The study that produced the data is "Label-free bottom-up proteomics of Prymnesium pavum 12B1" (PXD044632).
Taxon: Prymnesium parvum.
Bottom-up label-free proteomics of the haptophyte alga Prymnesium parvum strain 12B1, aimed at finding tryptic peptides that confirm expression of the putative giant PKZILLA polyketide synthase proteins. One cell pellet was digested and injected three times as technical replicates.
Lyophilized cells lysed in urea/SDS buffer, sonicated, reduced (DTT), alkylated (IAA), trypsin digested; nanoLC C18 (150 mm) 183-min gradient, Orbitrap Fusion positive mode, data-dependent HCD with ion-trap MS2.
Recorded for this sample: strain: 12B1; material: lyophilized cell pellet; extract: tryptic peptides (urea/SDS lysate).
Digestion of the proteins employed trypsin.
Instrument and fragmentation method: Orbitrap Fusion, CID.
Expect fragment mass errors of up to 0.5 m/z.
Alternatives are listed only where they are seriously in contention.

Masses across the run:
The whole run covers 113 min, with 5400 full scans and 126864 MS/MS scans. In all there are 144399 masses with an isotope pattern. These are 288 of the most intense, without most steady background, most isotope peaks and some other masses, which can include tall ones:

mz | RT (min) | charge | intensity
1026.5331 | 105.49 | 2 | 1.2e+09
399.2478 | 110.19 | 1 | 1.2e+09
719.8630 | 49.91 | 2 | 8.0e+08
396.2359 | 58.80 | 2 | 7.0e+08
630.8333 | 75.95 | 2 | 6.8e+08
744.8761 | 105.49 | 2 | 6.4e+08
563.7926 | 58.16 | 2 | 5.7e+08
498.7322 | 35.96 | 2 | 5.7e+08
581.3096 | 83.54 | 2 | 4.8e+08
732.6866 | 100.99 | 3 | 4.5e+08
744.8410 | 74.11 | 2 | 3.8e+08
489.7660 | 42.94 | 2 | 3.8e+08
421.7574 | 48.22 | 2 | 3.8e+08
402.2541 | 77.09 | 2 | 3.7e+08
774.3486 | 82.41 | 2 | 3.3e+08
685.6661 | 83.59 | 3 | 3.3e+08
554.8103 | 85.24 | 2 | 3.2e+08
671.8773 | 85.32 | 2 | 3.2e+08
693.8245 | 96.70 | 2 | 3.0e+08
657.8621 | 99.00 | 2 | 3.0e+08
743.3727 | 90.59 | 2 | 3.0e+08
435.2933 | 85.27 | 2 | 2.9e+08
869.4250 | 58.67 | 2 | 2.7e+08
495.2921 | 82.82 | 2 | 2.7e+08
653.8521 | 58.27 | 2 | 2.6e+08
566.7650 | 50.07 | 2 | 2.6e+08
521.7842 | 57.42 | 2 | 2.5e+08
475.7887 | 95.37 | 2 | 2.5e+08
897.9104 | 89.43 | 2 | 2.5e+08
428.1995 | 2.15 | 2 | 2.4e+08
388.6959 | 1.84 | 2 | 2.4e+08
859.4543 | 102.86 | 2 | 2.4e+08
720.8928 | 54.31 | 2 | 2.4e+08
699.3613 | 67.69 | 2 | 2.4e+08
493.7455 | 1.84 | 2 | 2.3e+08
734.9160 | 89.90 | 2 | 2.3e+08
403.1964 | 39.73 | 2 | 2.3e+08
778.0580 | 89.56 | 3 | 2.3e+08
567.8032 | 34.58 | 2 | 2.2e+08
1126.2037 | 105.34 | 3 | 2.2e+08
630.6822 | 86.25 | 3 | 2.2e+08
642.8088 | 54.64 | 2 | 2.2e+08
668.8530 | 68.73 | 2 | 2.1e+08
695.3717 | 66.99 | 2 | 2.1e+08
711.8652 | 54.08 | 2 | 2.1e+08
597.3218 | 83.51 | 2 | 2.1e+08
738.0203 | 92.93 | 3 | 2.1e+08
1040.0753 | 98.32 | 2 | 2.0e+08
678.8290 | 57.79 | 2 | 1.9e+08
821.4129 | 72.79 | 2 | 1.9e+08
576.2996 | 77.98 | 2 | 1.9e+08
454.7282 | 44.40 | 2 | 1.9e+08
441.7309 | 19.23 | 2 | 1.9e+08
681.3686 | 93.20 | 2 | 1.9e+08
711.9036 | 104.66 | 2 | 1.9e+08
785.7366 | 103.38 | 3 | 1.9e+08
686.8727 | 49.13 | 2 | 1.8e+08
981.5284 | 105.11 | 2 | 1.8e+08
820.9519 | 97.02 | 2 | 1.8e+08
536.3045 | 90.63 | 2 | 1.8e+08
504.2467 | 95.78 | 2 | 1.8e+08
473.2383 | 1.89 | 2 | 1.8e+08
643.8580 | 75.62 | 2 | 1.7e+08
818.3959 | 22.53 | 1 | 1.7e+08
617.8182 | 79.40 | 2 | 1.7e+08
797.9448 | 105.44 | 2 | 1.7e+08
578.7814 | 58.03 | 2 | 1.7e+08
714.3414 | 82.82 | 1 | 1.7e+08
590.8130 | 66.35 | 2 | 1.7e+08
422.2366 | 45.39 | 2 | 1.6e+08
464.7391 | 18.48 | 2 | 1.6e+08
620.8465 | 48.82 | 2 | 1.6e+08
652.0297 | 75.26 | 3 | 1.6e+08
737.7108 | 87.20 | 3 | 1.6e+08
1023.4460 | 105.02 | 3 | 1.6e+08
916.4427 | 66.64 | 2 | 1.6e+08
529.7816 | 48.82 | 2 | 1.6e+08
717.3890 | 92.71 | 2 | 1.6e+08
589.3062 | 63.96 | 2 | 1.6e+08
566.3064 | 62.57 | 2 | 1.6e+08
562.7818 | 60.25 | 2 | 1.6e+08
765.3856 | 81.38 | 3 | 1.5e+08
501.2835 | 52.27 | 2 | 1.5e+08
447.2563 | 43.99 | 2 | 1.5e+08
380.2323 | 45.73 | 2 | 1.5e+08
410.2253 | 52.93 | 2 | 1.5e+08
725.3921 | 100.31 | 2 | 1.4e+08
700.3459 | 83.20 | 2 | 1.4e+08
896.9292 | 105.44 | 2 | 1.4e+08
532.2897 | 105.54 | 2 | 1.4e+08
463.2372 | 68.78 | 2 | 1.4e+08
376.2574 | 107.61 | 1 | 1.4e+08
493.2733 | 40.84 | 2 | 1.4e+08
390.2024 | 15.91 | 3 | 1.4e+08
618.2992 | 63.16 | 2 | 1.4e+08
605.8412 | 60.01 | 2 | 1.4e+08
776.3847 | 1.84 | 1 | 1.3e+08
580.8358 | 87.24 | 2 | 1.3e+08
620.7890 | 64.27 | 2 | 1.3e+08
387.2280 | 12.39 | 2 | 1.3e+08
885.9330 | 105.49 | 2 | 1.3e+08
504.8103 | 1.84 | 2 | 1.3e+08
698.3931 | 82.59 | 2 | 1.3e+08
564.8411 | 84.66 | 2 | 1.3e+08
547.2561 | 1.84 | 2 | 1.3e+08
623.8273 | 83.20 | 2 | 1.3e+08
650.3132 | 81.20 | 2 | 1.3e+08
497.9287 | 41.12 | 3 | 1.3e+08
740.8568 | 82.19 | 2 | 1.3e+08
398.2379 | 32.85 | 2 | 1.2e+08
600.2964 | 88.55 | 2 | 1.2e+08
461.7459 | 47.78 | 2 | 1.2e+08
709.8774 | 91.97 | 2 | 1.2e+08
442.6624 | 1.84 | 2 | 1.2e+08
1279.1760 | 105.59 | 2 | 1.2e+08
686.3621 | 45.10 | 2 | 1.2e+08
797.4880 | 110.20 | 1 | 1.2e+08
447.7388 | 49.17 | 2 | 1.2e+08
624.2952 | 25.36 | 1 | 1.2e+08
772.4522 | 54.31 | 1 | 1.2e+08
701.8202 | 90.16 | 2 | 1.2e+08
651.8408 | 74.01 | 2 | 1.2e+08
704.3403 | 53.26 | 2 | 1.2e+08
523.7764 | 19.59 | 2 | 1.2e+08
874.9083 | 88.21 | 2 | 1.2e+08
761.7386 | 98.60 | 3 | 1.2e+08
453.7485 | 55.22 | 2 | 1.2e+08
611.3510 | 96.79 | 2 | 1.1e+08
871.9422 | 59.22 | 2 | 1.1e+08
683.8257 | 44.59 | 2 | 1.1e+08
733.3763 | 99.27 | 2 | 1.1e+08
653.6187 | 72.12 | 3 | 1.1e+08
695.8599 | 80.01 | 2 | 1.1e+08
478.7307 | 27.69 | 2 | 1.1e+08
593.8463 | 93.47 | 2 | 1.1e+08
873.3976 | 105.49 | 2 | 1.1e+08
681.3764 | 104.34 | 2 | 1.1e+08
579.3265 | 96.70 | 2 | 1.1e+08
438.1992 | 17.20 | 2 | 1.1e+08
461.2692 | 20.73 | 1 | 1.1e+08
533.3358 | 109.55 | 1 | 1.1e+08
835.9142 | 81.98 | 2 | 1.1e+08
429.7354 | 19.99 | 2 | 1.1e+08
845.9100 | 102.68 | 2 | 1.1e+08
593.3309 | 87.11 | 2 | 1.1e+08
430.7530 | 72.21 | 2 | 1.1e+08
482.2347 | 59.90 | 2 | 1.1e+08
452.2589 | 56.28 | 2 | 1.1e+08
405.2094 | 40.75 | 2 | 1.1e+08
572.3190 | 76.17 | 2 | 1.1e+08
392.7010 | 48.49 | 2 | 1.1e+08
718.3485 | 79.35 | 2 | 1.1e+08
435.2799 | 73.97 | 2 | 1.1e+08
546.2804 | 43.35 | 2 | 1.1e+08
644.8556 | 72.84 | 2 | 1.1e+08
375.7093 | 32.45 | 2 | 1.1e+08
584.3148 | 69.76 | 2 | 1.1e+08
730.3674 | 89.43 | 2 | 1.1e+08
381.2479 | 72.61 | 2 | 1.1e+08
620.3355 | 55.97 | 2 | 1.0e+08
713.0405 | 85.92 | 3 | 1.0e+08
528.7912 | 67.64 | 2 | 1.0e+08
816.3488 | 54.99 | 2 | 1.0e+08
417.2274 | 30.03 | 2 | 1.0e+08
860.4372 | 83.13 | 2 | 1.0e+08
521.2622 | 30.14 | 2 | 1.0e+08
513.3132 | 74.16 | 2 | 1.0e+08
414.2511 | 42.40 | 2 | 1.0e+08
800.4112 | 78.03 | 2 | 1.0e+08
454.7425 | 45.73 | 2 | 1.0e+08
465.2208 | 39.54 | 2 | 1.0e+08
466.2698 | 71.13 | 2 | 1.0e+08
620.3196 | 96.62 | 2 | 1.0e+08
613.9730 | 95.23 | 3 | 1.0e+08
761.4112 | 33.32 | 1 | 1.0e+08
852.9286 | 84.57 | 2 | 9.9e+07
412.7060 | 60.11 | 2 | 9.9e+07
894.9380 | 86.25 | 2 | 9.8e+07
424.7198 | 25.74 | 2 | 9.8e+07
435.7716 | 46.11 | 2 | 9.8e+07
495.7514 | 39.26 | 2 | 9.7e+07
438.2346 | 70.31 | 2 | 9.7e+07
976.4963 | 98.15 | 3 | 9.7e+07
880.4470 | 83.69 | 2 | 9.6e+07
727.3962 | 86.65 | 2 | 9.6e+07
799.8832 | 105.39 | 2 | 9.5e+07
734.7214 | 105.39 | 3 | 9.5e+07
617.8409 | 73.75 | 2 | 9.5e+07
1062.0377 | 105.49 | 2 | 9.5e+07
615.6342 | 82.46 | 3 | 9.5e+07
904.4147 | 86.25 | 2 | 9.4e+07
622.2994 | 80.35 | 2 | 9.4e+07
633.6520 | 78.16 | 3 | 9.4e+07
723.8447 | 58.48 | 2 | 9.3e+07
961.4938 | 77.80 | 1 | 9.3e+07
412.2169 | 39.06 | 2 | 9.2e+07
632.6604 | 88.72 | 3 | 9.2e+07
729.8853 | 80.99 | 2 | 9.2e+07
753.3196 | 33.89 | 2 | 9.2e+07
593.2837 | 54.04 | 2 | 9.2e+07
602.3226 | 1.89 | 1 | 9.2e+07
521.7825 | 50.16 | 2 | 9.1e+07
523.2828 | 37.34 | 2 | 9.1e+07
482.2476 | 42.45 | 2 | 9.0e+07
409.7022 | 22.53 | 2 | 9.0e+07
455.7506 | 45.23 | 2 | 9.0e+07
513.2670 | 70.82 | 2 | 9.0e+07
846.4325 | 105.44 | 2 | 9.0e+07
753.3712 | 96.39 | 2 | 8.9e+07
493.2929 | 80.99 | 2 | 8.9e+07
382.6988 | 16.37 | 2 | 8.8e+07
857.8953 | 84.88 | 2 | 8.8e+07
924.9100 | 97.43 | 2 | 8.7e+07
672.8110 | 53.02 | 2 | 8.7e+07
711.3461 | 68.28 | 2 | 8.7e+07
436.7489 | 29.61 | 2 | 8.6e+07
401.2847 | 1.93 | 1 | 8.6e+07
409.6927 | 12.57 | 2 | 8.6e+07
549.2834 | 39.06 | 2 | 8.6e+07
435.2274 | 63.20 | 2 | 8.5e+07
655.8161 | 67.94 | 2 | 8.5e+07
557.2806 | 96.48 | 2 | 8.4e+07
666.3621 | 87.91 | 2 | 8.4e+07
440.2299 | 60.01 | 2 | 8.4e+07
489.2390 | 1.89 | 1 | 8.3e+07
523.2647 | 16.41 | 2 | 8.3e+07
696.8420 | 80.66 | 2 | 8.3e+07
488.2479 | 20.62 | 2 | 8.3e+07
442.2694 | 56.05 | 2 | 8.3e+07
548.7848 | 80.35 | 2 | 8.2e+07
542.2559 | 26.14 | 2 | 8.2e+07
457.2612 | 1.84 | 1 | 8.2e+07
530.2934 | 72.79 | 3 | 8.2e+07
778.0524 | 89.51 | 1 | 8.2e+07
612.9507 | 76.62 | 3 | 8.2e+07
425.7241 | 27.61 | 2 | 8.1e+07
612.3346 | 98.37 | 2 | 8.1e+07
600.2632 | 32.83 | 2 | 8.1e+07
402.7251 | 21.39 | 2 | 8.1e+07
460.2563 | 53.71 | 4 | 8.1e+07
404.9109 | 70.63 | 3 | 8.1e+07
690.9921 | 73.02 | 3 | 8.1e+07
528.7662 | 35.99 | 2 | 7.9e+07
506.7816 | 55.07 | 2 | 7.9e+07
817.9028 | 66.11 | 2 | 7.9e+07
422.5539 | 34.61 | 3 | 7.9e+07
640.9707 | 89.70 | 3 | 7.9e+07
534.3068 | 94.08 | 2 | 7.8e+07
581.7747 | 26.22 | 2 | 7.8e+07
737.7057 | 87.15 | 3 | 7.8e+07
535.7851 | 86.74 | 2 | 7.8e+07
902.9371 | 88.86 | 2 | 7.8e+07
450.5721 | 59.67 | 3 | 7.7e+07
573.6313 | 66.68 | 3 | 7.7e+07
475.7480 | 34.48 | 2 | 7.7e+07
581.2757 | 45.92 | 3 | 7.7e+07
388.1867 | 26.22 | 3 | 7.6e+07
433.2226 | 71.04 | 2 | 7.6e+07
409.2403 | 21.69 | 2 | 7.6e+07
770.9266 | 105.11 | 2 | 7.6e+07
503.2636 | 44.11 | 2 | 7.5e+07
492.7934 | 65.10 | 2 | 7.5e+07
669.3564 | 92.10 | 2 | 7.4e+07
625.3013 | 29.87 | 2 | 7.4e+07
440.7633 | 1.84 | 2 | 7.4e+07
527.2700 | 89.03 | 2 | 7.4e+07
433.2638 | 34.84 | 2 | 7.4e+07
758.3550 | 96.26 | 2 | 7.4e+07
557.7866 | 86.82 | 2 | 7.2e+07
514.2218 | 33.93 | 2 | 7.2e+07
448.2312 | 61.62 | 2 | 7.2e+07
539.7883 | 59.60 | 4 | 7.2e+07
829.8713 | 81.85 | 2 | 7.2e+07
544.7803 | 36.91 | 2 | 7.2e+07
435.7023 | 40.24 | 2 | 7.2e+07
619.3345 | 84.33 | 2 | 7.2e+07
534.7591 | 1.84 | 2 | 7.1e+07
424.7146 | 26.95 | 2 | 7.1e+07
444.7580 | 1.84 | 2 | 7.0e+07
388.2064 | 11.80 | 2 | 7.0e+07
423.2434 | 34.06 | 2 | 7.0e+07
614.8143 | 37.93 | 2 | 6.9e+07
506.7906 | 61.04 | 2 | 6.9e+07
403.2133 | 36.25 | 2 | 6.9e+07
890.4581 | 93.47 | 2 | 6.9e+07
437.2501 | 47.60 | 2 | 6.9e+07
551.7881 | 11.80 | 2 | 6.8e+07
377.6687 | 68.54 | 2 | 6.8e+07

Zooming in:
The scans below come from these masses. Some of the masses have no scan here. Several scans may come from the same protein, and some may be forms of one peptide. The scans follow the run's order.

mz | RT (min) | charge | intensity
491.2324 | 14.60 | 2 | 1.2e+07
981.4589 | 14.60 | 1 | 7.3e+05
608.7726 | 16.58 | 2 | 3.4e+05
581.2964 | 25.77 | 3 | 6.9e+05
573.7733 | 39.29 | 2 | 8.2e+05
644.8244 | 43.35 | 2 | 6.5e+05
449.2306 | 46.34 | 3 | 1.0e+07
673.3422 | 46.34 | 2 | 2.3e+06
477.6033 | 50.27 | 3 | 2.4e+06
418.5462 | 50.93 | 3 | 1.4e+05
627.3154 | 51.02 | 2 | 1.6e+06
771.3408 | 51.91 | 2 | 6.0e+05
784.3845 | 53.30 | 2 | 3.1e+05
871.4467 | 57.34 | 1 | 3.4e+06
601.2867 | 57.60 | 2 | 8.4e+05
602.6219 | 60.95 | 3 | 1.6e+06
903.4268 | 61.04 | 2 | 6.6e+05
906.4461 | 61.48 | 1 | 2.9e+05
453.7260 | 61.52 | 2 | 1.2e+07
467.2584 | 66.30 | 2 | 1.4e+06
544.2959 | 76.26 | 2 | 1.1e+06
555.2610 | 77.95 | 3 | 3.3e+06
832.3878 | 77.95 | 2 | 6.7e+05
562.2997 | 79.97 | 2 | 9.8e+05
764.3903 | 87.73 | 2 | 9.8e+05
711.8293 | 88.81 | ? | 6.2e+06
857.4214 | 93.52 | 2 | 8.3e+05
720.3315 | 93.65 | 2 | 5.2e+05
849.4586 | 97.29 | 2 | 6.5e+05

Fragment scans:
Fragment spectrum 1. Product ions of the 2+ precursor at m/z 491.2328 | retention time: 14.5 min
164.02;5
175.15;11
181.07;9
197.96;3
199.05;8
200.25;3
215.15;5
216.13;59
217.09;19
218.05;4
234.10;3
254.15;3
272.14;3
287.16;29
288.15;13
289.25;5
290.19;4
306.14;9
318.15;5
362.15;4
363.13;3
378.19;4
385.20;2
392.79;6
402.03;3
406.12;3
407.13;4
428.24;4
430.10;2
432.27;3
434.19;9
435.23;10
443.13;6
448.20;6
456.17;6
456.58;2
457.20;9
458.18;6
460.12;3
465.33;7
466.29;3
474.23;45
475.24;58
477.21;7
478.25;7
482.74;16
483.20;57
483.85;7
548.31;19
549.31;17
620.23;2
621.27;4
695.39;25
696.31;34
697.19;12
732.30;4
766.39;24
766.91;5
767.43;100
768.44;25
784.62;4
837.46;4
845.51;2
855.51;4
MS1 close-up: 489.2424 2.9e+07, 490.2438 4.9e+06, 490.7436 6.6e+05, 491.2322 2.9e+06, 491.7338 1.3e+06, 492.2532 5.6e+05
ID: SQAFADQSK
Certainty: 99%
Protein: Histidine kinase/HSP90-like ATPase domain-containing protein (AB1Y20_016656, A0AB34ICA3)
Identified fragments: 234.10 [y2], 362.15 [y3], 477.21 [y4], 548.31 [y5], 695.39 [y6], 766.39 [y7], 216.13 [b2], 287.16 [b3], 434.19 [b4], 620.23 [b6], 199.05 [b2-NH3], 483.20 [parent-NH3²⁺]

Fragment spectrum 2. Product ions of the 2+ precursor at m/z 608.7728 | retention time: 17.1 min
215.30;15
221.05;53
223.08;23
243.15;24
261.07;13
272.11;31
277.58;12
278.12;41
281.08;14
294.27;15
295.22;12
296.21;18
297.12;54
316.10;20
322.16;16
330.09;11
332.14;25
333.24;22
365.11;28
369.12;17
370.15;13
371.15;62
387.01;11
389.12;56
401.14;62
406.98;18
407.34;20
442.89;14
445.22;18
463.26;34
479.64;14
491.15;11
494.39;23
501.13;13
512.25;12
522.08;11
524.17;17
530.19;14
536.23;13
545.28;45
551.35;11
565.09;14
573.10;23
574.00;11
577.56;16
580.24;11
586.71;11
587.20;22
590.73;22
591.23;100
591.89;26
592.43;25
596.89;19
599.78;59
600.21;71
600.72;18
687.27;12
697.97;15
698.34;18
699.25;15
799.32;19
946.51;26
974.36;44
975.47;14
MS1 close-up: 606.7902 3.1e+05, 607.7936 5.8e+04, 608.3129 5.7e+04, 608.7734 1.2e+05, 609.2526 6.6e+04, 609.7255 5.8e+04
ID: LESENNEPER
Certainty: 98%
Protein: PRP1 splicing factor N-terminal domain-containing protein (AB1Y20_001485, A0AB34K8T4)
Identified fragments: 401.14 [y3], 530.19 [y4], 974.36 [y8], 243.15 [b2], 330.09 [b3], 573.10 [b5], 687.27 [b6], 799.32 [b7-NH3], 599.78 [parent-H2O²⁺], 574.00 [b5 isotope], 975.47 [y8 isotope]

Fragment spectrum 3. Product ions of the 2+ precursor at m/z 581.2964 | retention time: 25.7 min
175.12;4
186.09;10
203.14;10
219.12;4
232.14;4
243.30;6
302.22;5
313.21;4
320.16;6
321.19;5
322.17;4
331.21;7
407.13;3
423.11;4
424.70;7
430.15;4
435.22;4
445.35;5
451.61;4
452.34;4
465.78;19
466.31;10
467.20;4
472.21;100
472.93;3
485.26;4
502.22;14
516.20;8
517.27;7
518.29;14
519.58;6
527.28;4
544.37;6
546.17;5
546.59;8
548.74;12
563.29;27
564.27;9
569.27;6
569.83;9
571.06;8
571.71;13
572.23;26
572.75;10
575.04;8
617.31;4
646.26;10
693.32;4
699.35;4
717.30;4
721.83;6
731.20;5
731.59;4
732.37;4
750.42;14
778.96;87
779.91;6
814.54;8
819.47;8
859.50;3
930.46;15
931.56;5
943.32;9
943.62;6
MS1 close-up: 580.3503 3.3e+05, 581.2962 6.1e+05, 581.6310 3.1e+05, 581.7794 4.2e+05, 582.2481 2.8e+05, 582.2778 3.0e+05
ID: MVAQNVYHAK with an M+1 precursor
Certainty: 99%
Protein: Dynein axonemal intermediate chain 4 (AB1Y20_023715, A0AB34JE85)
Identified fragments: 518.29 [y4], 617.31 [y5], 859.50 [y7], 930.46 [y8], 465.78 [y8²⁺], 302.22 [b3], 430.15 [b4], 544.37 [b5], 943.32 [b8], 472.21 [b8²⁺], 527.28 [b5-NH3], 203.14 [a2], 571.71 [parent-H2O²⁺], 931.56 [y8 isotope]

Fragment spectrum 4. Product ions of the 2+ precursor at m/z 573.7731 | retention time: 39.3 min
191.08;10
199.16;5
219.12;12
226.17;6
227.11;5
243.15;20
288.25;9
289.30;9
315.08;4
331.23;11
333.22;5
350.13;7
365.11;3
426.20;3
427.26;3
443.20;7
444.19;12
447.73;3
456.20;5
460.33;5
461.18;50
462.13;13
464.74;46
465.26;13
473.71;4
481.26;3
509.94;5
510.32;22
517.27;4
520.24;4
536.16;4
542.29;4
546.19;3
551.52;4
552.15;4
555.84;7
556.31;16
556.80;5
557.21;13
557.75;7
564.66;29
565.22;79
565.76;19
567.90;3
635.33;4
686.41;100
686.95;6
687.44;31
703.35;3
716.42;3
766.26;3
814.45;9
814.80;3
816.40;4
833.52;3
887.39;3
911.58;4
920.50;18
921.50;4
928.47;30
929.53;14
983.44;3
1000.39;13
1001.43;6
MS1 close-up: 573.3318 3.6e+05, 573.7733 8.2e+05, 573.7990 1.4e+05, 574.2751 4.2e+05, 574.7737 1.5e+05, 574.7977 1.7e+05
ID: SMNQPEEALK
Certainty: 99%
Protein: PRP1 splicing factor N-terminal domain-containing protein (AB1Y20_001485, A0AB34K8T4)
Identified fragments: 331.23 [y3], 460.33 [y4], 686.41 [y6], 814.45 [y7], 928.47 [y8], 464.74 [y8²⁺], 219.12 [b2], 333.22 [b3], 461.18 [b4], 816.40 [b7], 887.39 [b8], 1000.39 [b9], 243.15 [y2-NH3], 315.08 [b3-H2O], 444.19 [b4-NH3], 983.44 [b9-NH3], 191.08 [a2], 565.22 [parent-H2O²⁺], 462.13 [b4 isotope], 929.53 [y8 isotope], 1001.43 [b9 isotope]

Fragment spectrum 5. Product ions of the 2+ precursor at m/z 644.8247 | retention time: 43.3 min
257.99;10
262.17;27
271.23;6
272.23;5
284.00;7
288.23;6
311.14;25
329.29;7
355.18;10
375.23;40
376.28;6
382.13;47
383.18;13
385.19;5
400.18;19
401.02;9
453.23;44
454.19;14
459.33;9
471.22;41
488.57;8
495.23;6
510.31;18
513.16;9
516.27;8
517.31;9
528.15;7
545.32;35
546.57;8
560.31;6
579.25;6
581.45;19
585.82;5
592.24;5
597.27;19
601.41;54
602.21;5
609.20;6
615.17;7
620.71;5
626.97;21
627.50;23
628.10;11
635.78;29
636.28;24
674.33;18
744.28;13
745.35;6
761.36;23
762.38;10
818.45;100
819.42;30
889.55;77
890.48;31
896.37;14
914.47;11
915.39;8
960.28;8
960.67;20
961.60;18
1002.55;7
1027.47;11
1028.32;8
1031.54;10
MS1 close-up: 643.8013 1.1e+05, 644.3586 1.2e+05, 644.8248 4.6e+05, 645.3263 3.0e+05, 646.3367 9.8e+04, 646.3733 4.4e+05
ID: EGAAAAGSEGIISR
Certainty: 99%
Protein: Dynein axonemal intermediate chain 4 (AB1Y20_023715, A0AB34JE85)
Identified fragments: 262.17 [y2], 375.23 [y3], 545.32 [y5], 674.33 [y6], 761.36 [y7], 818.45 [y8], 889.55 [y9], 1031.54 [y11], 516.27 [y11²⁺], 257.99 [b3], 329.29 [b4], 400.18 [b5], 471.22 [b6], 528.15 [b7], 615.17 [b8], 744.28 [b9], 914.47 [b11], 1027.47 [b12], 311.14 [b4-H2O], 382.13 [b5-H2O], 453.23 [b6-H2O], 510.31 [b7-H2O], 597.27 [b8-H2O], 896.37 [b11-H2O], 635.78 [parent-H2O²⁺], 376.28 [y3 isotope], 383.18 [b5-H2O isotope], 454.19 [b6-H2O isotope], 745.35 [b9 isotope], 762.38 [y7 isotope], 819.42 [y8 isotope], 890.48 [y9 isotope], 915.39 [b11 isotope], 1028.32 [b12 isotope]

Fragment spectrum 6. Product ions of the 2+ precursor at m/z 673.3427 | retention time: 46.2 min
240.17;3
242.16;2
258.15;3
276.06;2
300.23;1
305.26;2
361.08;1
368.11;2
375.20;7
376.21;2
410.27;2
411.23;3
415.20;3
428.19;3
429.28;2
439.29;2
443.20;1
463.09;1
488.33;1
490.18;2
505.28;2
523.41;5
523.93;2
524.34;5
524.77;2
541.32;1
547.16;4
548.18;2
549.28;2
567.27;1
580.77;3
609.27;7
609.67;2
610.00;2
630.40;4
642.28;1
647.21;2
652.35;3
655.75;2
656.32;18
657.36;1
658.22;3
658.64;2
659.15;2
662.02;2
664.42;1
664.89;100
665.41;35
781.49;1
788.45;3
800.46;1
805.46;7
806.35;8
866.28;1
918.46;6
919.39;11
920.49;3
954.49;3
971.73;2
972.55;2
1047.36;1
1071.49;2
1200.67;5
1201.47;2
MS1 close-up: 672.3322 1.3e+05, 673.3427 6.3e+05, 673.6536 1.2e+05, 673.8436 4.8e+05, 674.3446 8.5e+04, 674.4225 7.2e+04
ID: EGLKLEEGDVEK
Certainty: 99%
Protein: Histidine kinase/HSP90-like ATPase domain-containing protein (AB1Y20_016656, A0AB34ICA3)
Identified fragments: 276.06 [y2], 375.20 [y3], 547.16 [y5], 805.46 [y7], 918.46 [y8], 523.93 [y9²⁺], 428.19 [b4], 258.15 [y2-H2O], 658.22 [y6-H2O], 411.23 [b4-NH3], 523.41 [b5-H2O], 652.35 [b6-H2O], 954.49 [b9-NH3], 376.21 [y3 isotope]

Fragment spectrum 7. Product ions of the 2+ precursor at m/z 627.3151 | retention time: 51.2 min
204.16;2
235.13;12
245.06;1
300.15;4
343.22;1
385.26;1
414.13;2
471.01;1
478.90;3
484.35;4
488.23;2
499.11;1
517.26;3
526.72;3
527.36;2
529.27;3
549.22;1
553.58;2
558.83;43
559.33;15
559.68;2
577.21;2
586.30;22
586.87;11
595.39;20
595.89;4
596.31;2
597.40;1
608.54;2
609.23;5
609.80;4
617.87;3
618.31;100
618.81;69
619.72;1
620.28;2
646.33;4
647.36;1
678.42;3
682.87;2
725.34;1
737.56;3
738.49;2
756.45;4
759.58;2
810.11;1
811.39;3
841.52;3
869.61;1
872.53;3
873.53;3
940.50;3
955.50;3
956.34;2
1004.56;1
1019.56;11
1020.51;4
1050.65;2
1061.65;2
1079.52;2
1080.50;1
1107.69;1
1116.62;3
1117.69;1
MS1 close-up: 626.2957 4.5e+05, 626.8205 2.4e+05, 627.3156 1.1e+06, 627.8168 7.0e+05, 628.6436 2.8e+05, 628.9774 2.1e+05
ID: HPM[+15.9949]LIELNDR
Certainty: 99%
Protein: Histidine kinase/HSP90-like ATPase domain-containing protein (AB1Y20_016656, A0AB34ICA3)
Identified fragments: 517.26 [y4], 646.33 [y5], 872.53 [y7], 1019.56 [y8], 1116.62 [y9], 558.83 [y9²⁺], 235.13 [b2], 1079.52 [b9], 1061.65 [b9-H2O], 618.31 [parent-H2O²⁺], 647.36 [y5 isotope], 1020.51 [y8 isotope], 1080.50 [b9 isotope], 1117.69 [y9 isotope]

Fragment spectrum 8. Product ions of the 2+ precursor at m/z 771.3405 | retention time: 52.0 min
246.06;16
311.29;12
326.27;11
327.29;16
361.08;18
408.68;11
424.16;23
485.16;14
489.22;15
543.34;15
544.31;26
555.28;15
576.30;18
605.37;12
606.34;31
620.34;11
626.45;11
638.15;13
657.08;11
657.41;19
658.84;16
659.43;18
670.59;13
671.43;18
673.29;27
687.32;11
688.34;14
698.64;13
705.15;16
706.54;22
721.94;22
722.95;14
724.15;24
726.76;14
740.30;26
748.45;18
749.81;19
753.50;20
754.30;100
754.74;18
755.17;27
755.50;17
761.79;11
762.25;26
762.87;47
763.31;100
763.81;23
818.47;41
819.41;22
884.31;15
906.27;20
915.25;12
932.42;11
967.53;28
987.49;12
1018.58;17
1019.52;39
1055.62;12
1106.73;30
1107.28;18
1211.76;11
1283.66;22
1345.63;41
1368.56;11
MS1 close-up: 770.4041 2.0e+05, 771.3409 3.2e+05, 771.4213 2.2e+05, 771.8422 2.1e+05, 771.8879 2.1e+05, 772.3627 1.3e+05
ID: DSFSSSLNQSQDAR
Certainty: 99%
Protein: Dynein axonemal intermediate chain 4 (AB1Y20_023715, A0AB34JE85)
Identified fragments: 246.06 [y2], 361.08 [y3], 489.22 [y4], 576.30 [y5], 818.47 [y7], 1018.58 [y9], 670.59 [y12²⁺], 724.15 [b7], 687.32 [y6-NH3], 762.25 [parent-H2O²⁺], 763.31 [parent-NH3²⁺], 819.41 [y7 isotope]

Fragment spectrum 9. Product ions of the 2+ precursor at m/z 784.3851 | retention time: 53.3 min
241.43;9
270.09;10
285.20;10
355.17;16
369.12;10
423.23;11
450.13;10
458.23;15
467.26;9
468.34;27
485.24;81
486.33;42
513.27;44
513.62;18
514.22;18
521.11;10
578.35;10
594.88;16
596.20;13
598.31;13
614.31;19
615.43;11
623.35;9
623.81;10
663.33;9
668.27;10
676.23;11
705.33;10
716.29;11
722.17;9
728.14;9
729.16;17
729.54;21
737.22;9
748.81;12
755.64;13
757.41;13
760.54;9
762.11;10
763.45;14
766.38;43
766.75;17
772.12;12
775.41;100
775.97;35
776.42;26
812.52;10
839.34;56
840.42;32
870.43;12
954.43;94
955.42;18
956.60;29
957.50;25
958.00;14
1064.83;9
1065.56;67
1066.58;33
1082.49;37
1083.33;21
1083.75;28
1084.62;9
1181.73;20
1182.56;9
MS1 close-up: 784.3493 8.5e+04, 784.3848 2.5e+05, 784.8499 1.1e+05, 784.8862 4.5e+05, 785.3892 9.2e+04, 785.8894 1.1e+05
ID: ITATVQDGPSIGSANH
Certainty: 99%
Protein: Dynein axonemal intermediate chain 4 (AB1Y20_023715, A0AB34JE85)
Identified fragments: 270.09 [y2], 485.24 [y5], 598.31 [y6], 839.34 [y9], 954.43 [y10], 1082.49 [y11], 1181.73 [y12], 728.14 [y15²⁺], 614.31 [b6], 729.54 [b7], 1083.75 [b11], 467.26 [y5-H2O], 369.12 [b4-H2O], 468.34 [b5-H2O], 596.20 [b6-H2O], 458.23 [a5], 668.27 [y7-NH3 or y14-H2O²⁺], 1065.56 [b11-H2O or y11-NH3], 775.41 [parent-H2O²⁺], 840.42 [y9 isotope], 955.42 [y10 isotope], 1083.33 [y11 isotope], 1084.62 [b11 isotope], 1182.56 [y12 isotope]

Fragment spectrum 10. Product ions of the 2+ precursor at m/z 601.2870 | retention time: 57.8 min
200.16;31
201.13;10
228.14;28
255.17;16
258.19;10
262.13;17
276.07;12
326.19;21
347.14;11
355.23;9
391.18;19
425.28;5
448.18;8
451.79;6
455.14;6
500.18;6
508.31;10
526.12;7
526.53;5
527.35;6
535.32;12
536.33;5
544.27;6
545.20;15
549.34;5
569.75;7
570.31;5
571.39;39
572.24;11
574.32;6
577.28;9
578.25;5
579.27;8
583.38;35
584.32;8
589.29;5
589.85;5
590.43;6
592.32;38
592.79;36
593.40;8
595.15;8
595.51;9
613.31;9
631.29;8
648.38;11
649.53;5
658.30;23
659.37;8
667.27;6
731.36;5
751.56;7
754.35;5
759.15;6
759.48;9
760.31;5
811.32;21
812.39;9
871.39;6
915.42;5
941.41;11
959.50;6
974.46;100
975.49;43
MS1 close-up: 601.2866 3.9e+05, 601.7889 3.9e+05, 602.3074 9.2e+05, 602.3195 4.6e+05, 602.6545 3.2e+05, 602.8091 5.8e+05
ID: NIYYISGEDK
Certainty: 99%
Protein: Histidine kinase/HSP90-like ATPase domain-containing protein (AB1Y20_016656, A0AB34ICA3)
Identified fragments: 262.13 [y2], 448.18 [y4], 535.32 [y5], 648.38 [y6], 974.46 [y8], 544.27 [y9²⁺], 228.14 [b2], 667.27 [b5], 754.35 [b6], 631.29 [y6-NH3], 200.16 [a2], 391.18 [y3 or b3], 811.32 [y7 or b7], 592.32 [parent-H2O²⁺], 649.53 [y6 isotope], 975.49 [y8 isotope]

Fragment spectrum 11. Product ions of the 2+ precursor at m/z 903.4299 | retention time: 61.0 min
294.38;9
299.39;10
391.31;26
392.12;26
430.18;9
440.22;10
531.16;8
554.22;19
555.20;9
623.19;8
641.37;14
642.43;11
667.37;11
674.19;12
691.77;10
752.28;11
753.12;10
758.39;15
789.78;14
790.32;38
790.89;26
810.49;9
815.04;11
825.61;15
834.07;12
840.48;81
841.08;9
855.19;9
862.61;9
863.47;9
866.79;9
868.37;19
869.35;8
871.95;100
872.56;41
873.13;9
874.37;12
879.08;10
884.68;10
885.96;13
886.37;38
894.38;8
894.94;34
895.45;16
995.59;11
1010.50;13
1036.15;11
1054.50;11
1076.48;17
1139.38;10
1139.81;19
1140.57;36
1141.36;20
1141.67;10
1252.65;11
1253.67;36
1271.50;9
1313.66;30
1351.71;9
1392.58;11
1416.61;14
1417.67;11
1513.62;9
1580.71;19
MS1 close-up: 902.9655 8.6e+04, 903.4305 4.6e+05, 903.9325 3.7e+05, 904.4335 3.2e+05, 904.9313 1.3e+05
Compared with scan 10, this peptide measures about 604.29 Da heavier. Recurring here: that scan's b5. Shifted by that mass: scan 10's y5 to 1139.81 (y10 here), y6 to 1252.65 (y11 here).
ID: NIYYISGEDKESLM[+15.9949]K
Certainty: 90%
Protein: Histidine kinase/HSP90-like ATPase domain-containing protein (AB1Y20_016656, A0AB34ICA3)
Identified fragments: 294.38 [y2], 623.19 [y5], 995.59 [y8], 1139.81 [y10], 1252.65 [y11], 790.32 [y13²⁺], 391.31 [b3], 554.22 [b4], 667.37 [b5], 894.38 [parent-H2O²⁺]

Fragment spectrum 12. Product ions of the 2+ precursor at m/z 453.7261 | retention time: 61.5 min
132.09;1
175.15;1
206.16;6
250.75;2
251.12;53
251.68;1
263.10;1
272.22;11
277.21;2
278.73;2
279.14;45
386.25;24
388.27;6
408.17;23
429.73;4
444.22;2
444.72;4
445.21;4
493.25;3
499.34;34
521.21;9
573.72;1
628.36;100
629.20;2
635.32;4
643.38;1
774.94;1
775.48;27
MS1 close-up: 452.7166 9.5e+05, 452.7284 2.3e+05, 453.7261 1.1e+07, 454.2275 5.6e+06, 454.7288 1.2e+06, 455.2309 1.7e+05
ID: MFEINPR
Certainty: 99%
Protein: Histidine kinase/HSP90-like ATPase domain-containing protein (AB1Y20_016656, A0AB34ICA3)
Identified fragments: 175.15 [y1], 272.22 [y2], 386.25 [y3], 499.34 [y4], 628.36 [y5], 775.48 [y6], 388.27 [y6²⁺], 279.14 [b2], 408.17 [b3], 521.21 [b4], 635.32 [b5], 251.12 [a2], 493.25 [a4], 444.72 [parent-H2O²⁺], 629.20 [y5 isotope]

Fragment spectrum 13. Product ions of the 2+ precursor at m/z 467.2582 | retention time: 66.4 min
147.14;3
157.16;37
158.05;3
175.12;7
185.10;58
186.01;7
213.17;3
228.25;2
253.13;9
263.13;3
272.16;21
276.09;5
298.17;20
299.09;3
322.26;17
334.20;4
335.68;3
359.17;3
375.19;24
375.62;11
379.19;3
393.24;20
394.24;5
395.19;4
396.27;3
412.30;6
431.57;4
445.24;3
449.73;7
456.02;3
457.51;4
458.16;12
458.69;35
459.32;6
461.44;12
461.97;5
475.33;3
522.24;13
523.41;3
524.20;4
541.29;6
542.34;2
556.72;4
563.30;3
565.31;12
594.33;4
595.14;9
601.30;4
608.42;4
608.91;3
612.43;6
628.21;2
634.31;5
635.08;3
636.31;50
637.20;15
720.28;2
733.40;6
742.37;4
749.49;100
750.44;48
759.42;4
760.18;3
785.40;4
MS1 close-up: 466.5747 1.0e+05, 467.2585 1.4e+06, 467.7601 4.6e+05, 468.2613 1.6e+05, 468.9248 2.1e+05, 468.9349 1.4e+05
ID: AILNEAFR
Certainty: 99%
Protein: PRP1 splicing factor N-terminal domain-containing protein (AB1Y20_001485, A0AB34K8T4)
Identified fragments: 175.12 [y1], 322.26 [y2], 393.24 [y3], 522.24 [y4], 636.31 [y5], 749.49 [y6], 185.10 [b2], 298.17 [b3], 412.30 [b4], 541.29 [b5], 612.43 [b6], 759.42 [b7], 524.20 [b5-NH3], 594.33 [b6-H2O], 742.37 [b7-NH3], 157.16 [a2], 375.19 [y3-H2O or y6²⁺], 458.69 [parent-H2O²⁺], 542.34 [b5 isotope], 637.20 [y5 isotope], 750.44 [y6 isotope]

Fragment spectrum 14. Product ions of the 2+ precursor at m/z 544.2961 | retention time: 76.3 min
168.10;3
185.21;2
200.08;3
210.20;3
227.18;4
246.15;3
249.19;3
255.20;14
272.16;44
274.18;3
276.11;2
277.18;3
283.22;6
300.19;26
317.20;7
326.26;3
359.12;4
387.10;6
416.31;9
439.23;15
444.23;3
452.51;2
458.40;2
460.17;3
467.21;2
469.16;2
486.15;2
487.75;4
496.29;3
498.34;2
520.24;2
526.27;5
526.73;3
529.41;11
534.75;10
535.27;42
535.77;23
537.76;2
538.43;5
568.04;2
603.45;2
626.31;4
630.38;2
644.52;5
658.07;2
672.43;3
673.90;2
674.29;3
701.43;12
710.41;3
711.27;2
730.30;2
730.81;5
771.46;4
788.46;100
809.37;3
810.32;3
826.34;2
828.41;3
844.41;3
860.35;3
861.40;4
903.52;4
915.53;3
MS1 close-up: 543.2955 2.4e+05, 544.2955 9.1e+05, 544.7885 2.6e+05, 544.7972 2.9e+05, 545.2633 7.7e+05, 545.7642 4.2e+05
ID: WLSGDIVAAR
Certainty: 99%
Protein: PRP1 splicing factor N-terminal domain-containing protein (AB1Y20_001485, A0AB34K8T4)
Identified fragments: 246.15 [y2], 317.20 [y3], 416.31 [y4], 529.41 [y5], 701.43 [y7], 788.46 [y8], 300.19 [b2], 444.23 [b4], 672.43 [b6], 272.16 [a2], 535.27 [parent-H2O²⁺]

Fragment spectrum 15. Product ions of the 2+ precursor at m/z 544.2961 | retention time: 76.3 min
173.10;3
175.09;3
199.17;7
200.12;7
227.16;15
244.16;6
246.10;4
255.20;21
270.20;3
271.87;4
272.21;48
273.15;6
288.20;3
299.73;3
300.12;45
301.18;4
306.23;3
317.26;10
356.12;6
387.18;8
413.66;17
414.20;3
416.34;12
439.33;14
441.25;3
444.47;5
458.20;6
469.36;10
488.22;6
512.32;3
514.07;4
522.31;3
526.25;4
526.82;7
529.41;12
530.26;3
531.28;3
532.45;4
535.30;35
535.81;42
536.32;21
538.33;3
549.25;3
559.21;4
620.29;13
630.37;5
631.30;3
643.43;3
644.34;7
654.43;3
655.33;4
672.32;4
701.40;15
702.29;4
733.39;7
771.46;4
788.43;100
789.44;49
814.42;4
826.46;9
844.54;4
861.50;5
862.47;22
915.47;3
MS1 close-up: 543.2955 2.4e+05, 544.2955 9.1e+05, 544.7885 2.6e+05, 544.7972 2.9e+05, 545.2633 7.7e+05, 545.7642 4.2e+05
The same precursor as scan 14 and at about the same time. Shared peaks include that scan's b2, b6, y2, y3, y4, y5, y7 and y8.
ID: WLSGDIVAAR
Certainty: 99%
Protein: PRP1 splicing factor N-terminal domain-containing protein (AB1Y20_001485, A0AB34K8T4)
Identified fragments: 175.09 [y1], 246.10 [y2], 317.26 [y3], 416.34 [y4], 529.41 [y5], 701.40 [y7], 788.43 [y8], 300.12 [b2], 387.18 [b3], 559.21 [b5], 672.32 [b6], 512.32 [y5-NH3], 654.43 [b6-H2O], 272.21 [a2], 531.28 [a5], 814.42 [a8], 535.30 [parent-H2O²⁺], 530.26 [y5 isotope], 702.29 [y7 isotope], 789.44 [y8 isotope]

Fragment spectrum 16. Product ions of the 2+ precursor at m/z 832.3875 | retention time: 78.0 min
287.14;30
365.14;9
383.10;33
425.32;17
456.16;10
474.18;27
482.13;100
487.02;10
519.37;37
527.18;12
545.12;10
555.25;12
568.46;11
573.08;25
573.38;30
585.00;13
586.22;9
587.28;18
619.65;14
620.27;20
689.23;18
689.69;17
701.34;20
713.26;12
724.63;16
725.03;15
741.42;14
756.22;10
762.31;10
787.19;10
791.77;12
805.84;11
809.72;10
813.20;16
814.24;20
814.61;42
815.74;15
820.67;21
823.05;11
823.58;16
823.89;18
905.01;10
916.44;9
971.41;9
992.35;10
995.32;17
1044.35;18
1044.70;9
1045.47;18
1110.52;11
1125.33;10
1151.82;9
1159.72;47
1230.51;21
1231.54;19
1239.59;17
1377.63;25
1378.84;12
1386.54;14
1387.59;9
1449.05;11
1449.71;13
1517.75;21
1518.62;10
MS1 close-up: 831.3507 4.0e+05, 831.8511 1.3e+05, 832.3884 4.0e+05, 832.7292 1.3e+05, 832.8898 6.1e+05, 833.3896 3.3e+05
Against scan 1, this peptide measures about 682.31 Da heavier. Recurring here: scan 1's b3 and b6. Shifted by that mass: that scan's y2 to 916.44 (y7 here), y4 to 1159.72 (y9 here), y5 to 1230.51 (y10 here), y6 to 1377.63 (y11 here).
ID: SQAFADQSKFEFMK
Certainty: 99%
Protein: Histidine kinase/HSP90-like ATPase domain-containing protein (AB1Y20_016656, A0AB34ICA3)
Identified fragments: 425.32 [y3], 701.34 [y5], 916.44 [y7], 1159.72 [y9], 1230.51 [y10], 1377.63 [y11], 725.03 [y12²⁺], 287.14 [b3], 620.27 [b6], 482.13 [b9²⁺], 1110.52 [b10], 1239.59 [b11], 1386.54 [b12], 1517.75 [b13], 823.58 [parent-H2O²⁺], 1231.54 [y10 isotope], 1387.59 [b12 isotope], 1518.62 [b13 isotope]

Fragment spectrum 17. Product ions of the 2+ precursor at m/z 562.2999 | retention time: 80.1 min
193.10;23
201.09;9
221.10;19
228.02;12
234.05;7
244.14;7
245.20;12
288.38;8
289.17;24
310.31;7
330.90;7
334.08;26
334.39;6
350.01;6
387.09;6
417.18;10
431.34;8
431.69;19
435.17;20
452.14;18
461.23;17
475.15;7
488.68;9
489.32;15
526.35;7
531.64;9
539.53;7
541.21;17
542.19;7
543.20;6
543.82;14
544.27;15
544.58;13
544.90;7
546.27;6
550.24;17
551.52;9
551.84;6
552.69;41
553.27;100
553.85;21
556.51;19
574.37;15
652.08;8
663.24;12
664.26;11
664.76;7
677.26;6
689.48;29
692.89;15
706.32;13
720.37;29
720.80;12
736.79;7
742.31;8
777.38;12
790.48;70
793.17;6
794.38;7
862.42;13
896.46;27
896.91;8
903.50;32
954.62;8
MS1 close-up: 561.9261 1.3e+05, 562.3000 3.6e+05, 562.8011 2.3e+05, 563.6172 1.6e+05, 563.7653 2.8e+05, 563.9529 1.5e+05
ID: GYLTDLNSIK
Certainty: 99%
Protein: PRP1 splicing factor N-terminal domain-containing protein (AB1Y20_001485, A0AB34K8T4)
Identified fragments: 461.23 [y4], 574.37 [y5], 689.48 [y6], 790.48 [y7], 903.50 [y8], 221.10 [b2], 334.08 [b3], 435.17 [b4], 550.24 [b5], 663.24 [b6], 777.38 [b7], 417.18 [b4-H2O], 193.10 [a2], 553.27 [parent-H2O²⁺]

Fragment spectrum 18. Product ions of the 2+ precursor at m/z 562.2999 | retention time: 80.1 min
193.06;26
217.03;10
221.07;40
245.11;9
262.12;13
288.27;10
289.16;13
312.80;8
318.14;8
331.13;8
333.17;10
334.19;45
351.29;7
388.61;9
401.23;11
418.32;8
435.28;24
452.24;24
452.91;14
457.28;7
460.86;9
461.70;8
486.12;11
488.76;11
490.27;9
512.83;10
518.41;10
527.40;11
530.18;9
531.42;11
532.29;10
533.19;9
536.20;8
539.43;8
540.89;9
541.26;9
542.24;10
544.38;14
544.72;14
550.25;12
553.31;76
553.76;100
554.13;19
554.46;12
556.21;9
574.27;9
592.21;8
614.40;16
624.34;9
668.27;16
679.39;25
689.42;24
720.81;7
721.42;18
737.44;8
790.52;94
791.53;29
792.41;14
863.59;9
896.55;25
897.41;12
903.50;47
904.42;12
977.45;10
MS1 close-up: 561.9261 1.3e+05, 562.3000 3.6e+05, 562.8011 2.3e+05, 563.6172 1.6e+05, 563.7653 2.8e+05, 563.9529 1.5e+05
Same precursor as scan 17 and at about the same time. The peaks in common include that scan's b2, b3, b4, b5, y5, y6, y7 and y8.
ID: GYLTDLNSIK
Certainty: 99%
Protein: PRP1 splicing factor N-terminal domain-containing protein (AB1Y20_001485, A0AB34K8T4)
Identified fragments: 574.27 [y5], 689.42 [y6], 790.52 [y7], 903.50 [y8], 452.24 [y8²⁺], 221.07 [b2], 334.19 [b3], 435.28 [b4], 550.25 [b5], 977.45 [b9], 193.06 [a2], 553.31 [parent-H2O²⁺], 791.53 [y7 isotope], 904.42 [y8 isotope]

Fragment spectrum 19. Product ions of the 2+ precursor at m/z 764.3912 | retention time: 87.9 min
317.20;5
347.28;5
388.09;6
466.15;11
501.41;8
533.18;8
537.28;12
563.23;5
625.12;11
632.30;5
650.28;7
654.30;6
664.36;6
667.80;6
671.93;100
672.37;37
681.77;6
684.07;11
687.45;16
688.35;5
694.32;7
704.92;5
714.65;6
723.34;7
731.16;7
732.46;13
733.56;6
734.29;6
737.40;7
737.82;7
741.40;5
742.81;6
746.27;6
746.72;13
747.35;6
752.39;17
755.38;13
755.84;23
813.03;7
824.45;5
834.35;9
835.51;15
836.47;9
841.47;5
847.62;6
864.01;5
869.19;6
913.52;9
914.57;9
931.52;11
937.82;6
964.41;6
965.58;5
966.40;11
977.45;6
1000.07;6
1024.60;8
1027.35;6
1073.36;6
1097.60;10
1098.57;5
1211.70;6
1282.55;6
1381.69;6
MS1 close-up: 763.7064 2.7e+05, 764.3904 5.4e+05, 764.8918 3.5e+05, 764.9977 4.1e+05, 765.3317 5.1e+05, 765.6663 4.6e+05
ID: ANPDSEQVWLAAVK
Certainty: 99%
Protein: PRP1 splicing factor N-terminal domain-containing protein (AB1Y20_001485, A0AB34K8T4)
Identified fragments: 317.20 [y3], 388.09 [y4], 501.41 [y5], 687.45 [y6], 914.57 [y8], 671.93 [y12²⁺], 841.47 [b8], 1027.35 [b9], 1211.70 [b11], 1282.55 [b12], 1381.69 [b13], 824.45 [b8-NH3], 755.38 [parent-H2O²⁺], 688.35 [y6 isotope]

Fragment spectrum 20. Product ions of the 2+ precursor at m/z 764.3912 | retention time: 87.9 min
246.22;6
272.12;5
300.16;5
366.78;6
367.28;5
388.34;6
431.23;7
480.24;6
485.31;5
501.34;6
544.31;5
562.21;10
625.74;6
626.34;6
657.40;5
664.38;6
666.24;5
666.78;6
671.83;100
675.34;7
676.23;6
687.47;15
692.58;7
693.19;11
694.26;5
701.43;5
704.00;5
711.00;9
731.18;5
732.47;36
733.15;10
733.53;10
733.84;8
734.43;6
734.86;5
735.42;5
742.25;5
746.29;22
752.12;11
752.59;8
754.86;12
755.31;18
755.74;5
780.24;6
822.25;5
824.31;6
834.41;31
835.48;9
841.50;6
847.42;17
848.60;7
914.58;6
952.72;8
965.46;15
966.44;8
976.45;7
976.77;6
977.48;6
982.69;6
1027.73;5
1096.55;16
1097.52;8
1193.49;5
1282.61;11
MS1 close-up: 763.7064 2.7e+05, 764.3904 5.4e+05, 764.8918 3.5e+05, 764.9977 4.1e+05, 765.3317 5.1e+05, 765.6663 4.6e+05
The same precursor as scan 19 and at about the same time. Shared peaks include that scan's b8, b12, y4, y5, y6, y8 and y12²⁺.
ID: ANPDSEQVWLAAVK
Certainty: 99%
Protein: PRP1 splicing factor N-terminal domain-containing protein (AB1Y20_001485, A0AB34K8T4)
Identified fragments: 246.22 [y2], 388.34 [y4], 501.34 [y5], 687.47 [y6], 914.58 [y8], 671.83 [y12²⁺], 485.31 [b5], 742.25 [b7], 841.50 [b8], 1282.61 [b12], 300.16 [y3-NH3], 824.31 [b8-NH3], 1193.49 [b11-H2O], 755.31 [parent-H2O²⁺]

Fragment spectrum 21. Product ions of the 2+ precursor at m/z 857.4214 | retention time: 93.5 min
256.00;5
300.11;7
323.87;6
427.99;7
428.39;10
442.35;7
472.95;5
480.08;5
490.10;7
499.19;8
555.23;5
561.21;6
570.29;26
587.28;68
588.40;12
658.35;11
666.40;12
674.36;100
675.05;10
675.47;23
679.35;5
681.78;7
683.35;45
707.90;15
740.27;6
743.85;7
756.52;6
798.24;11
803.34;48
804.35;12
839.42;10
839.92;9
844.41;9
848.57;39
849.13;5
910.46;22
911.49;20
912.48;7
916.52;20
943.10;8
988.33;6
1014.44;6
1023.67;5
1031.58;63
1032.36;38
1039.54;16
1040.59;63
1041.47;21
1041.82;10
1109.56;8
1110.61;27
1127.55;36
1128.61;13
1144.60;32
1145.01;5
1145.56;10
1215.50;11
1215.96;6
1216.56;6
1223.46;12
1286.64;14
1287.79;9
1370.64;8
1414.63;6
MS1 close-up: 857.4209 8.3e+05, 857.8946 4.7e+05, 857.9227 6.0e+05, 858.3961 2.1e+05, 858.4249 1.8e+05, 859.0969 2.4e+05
ID: LWQAAIDLESPEDAR
Certainty: 99%
Protein: PRP1 splicing factor N-terminal domain-containing protein (AB1Y20_001485, A0AB34K8T4)
Identified fragments: 490.10 [y4], 587.28 [y5], 674.36 [y6], 803.34 [y7], 916.52 [y8], 1031.58 [y9], 1144.60 [y10], 1215.50 [y11], 1286.64 [y12], 1414.63 [y13], 707.90 [y13²⁺], 300.11 [b2], 428.39 [b3], 499.19 [b4], 570.29 [b5], 683.35 [b6], 1040.59 [b9], 1127.55 [b10], 1014.44 [y9-NH3], 666.40 [b6-NH3], 1023.67 [b9-NH3], 1109.56 [b10-H2O], 1110.61 [b10-NH3], 848.57 [parent-H2O²⁺], 588.40 [y5 isotope], 804.35 [y7 isotope], 1041.47 [b9 isotope], 1128.61 [b10 isotope], 1287.79 [y12 isotope]

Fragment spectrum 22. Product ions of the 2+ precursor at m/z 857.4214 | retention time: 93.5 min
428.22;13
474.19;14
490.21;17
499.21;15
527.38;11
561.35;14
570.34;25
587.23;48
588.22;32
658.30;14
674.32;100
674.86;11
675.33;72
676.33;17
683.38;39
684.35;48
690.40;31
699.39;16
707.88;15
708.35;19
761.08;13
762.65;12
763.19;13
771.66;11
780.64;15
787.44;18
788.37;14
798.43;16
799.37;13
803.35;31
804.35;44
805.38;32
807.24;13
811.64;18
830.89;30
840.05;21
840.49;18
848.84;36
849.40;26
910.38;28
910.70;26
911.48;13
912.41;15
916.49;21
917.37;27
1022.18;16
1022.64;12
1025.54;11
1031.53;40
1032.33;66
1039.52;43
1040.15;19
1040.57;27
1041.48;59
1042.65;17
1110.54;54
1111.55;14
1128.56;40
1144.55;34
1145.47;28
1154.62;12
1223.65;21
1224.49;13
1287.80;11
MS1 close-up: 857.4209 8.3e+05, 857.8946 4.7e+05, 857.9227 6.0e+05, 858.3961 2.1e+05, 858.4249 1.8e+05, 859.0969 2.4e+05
The same precursor as scan 21 and at about the same time. Recurring here: that scan's y4, y5, y6, y7, y8, y9, y10 and y13²⁺.
ID: LWQAAIDLESPEDAR
Certainty: 99%
Protein: PRP1 splicing factor N-terminal domain-containing protein (AB1Y20_001485, A0AB34K8T4)
Identified fragments: 490.21 [y4], 587.23 [y5], 674.32 [y6], 803.35 [y7], 916.49 [y8], 1031.53 [y9], 1144.55 [y10], 707.88 [y13²⁺], 428.22 [b3], 499.21 [b4], 570.34 [b5], 683.38 [b6], 798.43 [b7], 1110.54 [b10-NH3], 1111.55 [b10-NH3 isotope], 1145.47 [y10 isotope]

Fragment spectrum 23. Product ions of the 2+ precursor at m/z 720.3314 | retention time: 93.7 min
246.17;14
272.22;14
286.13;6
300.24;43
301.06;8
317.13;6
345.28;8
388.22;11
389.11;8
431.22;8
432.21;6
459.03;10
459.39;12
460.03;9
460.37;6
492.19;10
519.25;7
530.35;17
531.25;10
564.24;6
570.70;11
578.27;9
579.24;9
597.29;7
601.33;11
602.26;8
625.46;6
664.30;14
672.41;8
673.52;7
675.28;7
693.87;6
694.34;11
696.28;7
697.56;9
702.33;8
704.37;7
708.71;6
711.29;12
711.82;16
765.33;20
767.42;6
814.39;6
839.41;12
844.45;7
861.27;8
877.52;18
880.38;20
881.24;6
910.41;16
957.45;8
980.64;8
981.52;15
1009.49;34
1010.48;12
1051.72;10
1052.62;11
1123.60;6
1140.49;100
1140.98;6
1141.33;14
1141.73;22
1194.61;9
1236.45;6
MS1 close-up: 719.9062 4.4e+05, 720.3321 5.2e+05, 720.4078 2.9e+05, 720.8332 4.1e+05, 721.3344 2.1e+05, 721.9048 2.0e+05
ID: IWMEDADSFVAR
Certainty: 99%
Protein: PRP1 splicing factor N-terminal domain-containing protein (AB1Y20_001485, A0AB34K8T4)
Identified fragments: 246.17 [y2], 345.28 [y3], 492.19 [y4], 694.34 [y6], 765.33 [y7], 880.38 [y8], 1009.49 [y9], 1140.49 [y10], 570.70 [y10²⁺], 300.24 [b2], 431.22 [b3], 675.28 [b5], 861.27 [b7], 1194.61 [b10], 1123.60 [y10-NH3], 272.22 [a2], 711.29 [parent-H2O²⁺], 881.24 [y8 isotope], 1010.48 [y9 isotope]

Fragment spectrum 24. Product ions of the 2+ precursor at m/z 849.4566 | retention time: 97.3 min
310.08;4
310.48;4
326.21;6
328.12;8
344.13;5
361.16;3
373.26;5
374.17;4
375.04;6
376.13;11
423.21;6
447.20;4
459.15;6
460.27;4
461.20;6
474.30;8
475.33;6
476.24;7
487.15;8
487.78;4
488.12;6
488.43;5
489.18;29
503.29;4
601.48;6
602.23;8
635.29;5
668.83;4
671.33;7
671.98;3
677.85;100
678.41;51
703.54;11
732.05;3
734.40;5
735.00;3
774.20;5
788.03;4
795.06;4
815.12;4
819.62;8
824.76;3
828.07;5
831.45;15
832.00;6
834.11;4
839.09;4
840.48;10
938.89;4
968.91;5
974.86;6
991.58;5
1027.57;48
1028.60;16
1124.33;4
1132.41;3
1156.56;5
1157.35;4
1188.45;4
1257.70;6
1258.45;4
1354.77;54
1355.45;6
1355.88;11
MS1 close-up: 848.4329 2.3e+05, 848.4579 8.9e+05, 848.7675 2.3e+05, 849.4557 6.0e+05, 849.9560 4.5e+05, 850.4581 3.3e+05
ID: ETIPTEPQIWITAAK
Certainty: 90%
Protein: PRP1 splicing factor N-terminal domain-containing protein (AB1Y20_001485, A0AB34K8T4)
Identified fragments: 503.29 [y5], 1027.57 [y9], 1156.56 [y10], 1257.70 [y11], 1354.77 [y12], 677.85 [y12²⁺], 344.13 [b3], 373.26 [y4-NH3], 326.21 [b3-H2O], 423.21 [b4-H2O], 991.58 [b9-H2O], 840.48 [parent-H2O²⁺], 1028.60 [y9 isotope]

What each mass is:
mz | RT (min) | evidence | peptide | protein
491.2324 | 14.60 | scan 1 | SQAFADQSK | Histidine kinase/HSP90-like ATPase domain-containing protein (A0AB34ICA3)
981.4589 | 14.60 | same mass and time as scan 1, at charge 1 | SQAFADQSK | Histidine kinase/HSP90-like ATPase domain-containing protein (A0AB34ICA3)
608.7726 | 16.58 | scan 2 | LESENNEPER | PRP1 splicing factor N-terminal domain-containing protein (A0AB34K8T4)
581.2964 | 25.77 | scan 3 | MVAQNVYHAK with an M+1 precursor | Dynein axonemal intermediate chain 4 (A0AB34JE85)
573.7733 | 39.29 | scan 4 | SMNQPEEALK | PRP1 splicing factor N-terminal domain-containing protein (A0AB34K8T4)
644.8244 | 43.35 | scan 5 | EGAAAAGSEGIISR | Dynein axonemal intermediate chain 4 (A0AB34JE85)
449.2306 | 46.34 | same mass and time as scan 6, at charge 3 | EGLKLEEGDVEK | Histidine kinase/HSP90-like ATPase domain-containing protein (A0AB34ICA3)
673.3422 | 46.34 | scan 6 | EGLKLEEGDVEK | Histidine kinase/HSP90-like ATPase domain-containing protein (A0AB34ICA3)
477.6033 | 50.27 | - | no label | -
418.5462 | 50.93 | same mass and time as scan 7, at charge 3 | HPM[+15.9949]LIELNDR | Histidine kinase/HSP90-like ATPase domain-containing protein (A0AB34ICA3)
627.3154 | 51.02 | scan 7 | HPM[+15.9949]LIELNDR | Histidine kinase/HSP90-like ATPase domain-containing protein (A0AB34ICA3)
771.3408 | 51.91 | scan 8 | DSFSSSLNQSQDAR | Dynein axonemal intermediate chain 4 (A0AB34JE85)
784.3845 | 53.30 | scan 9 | ITATVQDGPSIGSANH | Dynein axonemal intermediate chain 4 (A0AB34JE85)
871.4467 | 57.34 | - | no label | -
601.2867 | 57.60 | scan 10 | NIYYISGEDK | Histidine kinase/HSP90-like ATPase domain-containing protein (A0AB34ICA3)
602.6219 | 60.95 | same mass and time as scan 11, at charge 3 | NIYYISGEDKESLM[+15.9949]K | Histidine kinase/HSP90-like ATPase domain-containing protein (A0AB34ICA3)
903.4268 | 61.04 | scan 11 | NIYYISGEDKESLM[+15.9949]K | Histidine kinase/HSP90-like ATPase domain-containing protein (A0AB34ICA3)
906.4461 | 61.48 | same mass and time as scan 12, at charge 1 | MFEINPR | Histidine kinase/HSP90-like ATPase domain-containing protein (A0AB34ICA3)
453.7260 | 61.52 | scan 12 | MFEINPR | Histidine kinase/HSP90-like ATPase domain-containing protein (A0AB34ICA3)
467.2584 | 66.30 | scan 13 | AILNEAFR | PRP1 splicing factor N-terminal domain-containing protein (A0AB34K8T4)
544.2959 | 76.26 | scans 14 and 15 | WLSGDIVAAR | PRP1 splicing factor N-terminal domain-containing protein (A0AB34K8T4)
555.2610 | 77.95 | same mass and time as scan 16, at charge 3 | SQAFADQSKFEFMK | Histidine kinase/HSP90-like ATPase domain-containing protein (A0AB34ICA3)
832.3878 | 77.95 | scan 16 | SQAFADQSKFEFMK | Histidine kinase/HSP90-like ATPase domain-containing protein (A0AB34ICA3)
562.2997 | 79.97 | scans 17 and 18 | GYLTDLNSIK | PRP1 splicing factor N-terminal domain-containing protein (A0AB34K8T4)
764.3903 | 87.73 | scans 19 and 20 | ANPDSEQVWLAAVK | PRP1 splicing factor N-terminal domain-containing protein (A0AB34K8T4)
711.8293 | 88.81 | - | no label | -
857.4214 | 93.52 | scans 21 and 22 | LWQAAIDLESPEDAR | PRP1 splicing factor N-terminal domain-containing protein (A0AB34K8T4)
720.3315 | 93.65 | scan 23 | IWMEDADSFVAR | PRP1 splicing factor N-terminal domain-containing protein (A0AB34K8T4)
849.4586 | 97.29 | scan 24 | ETIPTEPQIWITAAK | PRP1 splicing factor N-terminal domain-containing protein (A0AB34K8T4)

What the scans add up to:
- Scans 1, 6, 7, 10, 11, 12 and 16: 7 peptides of Histidine kinase/HSP90-like ATPase domain-containing protein (AB1Y20_016656, A0AB34ICA3). These scans cover residues 545-559, 602-613, 671-684 and 688-704 of its 789 residues.
- Scans 2, 4, 13, 14, 15, 17, 18, 19, 20, 21, 22, 23 and 24: 9 peptides of PRP1 splicing factor N-terminal domain-containing protein (AB1Y20_001485, A0AB34K8T4). These scans cover residues 232-241, 366-380, 418-432, 502-513, 579-620 and 647-656 of its 913 residues.
- Scans 3, 5, 8 and 9: 4 peptides of Dynein axonemal intermediate chain 4 (AB1Y20_023715, A0AB34JE85). These scans cover residues 6-19, 369-378, 578-591 and 774-789 of its 789 residues.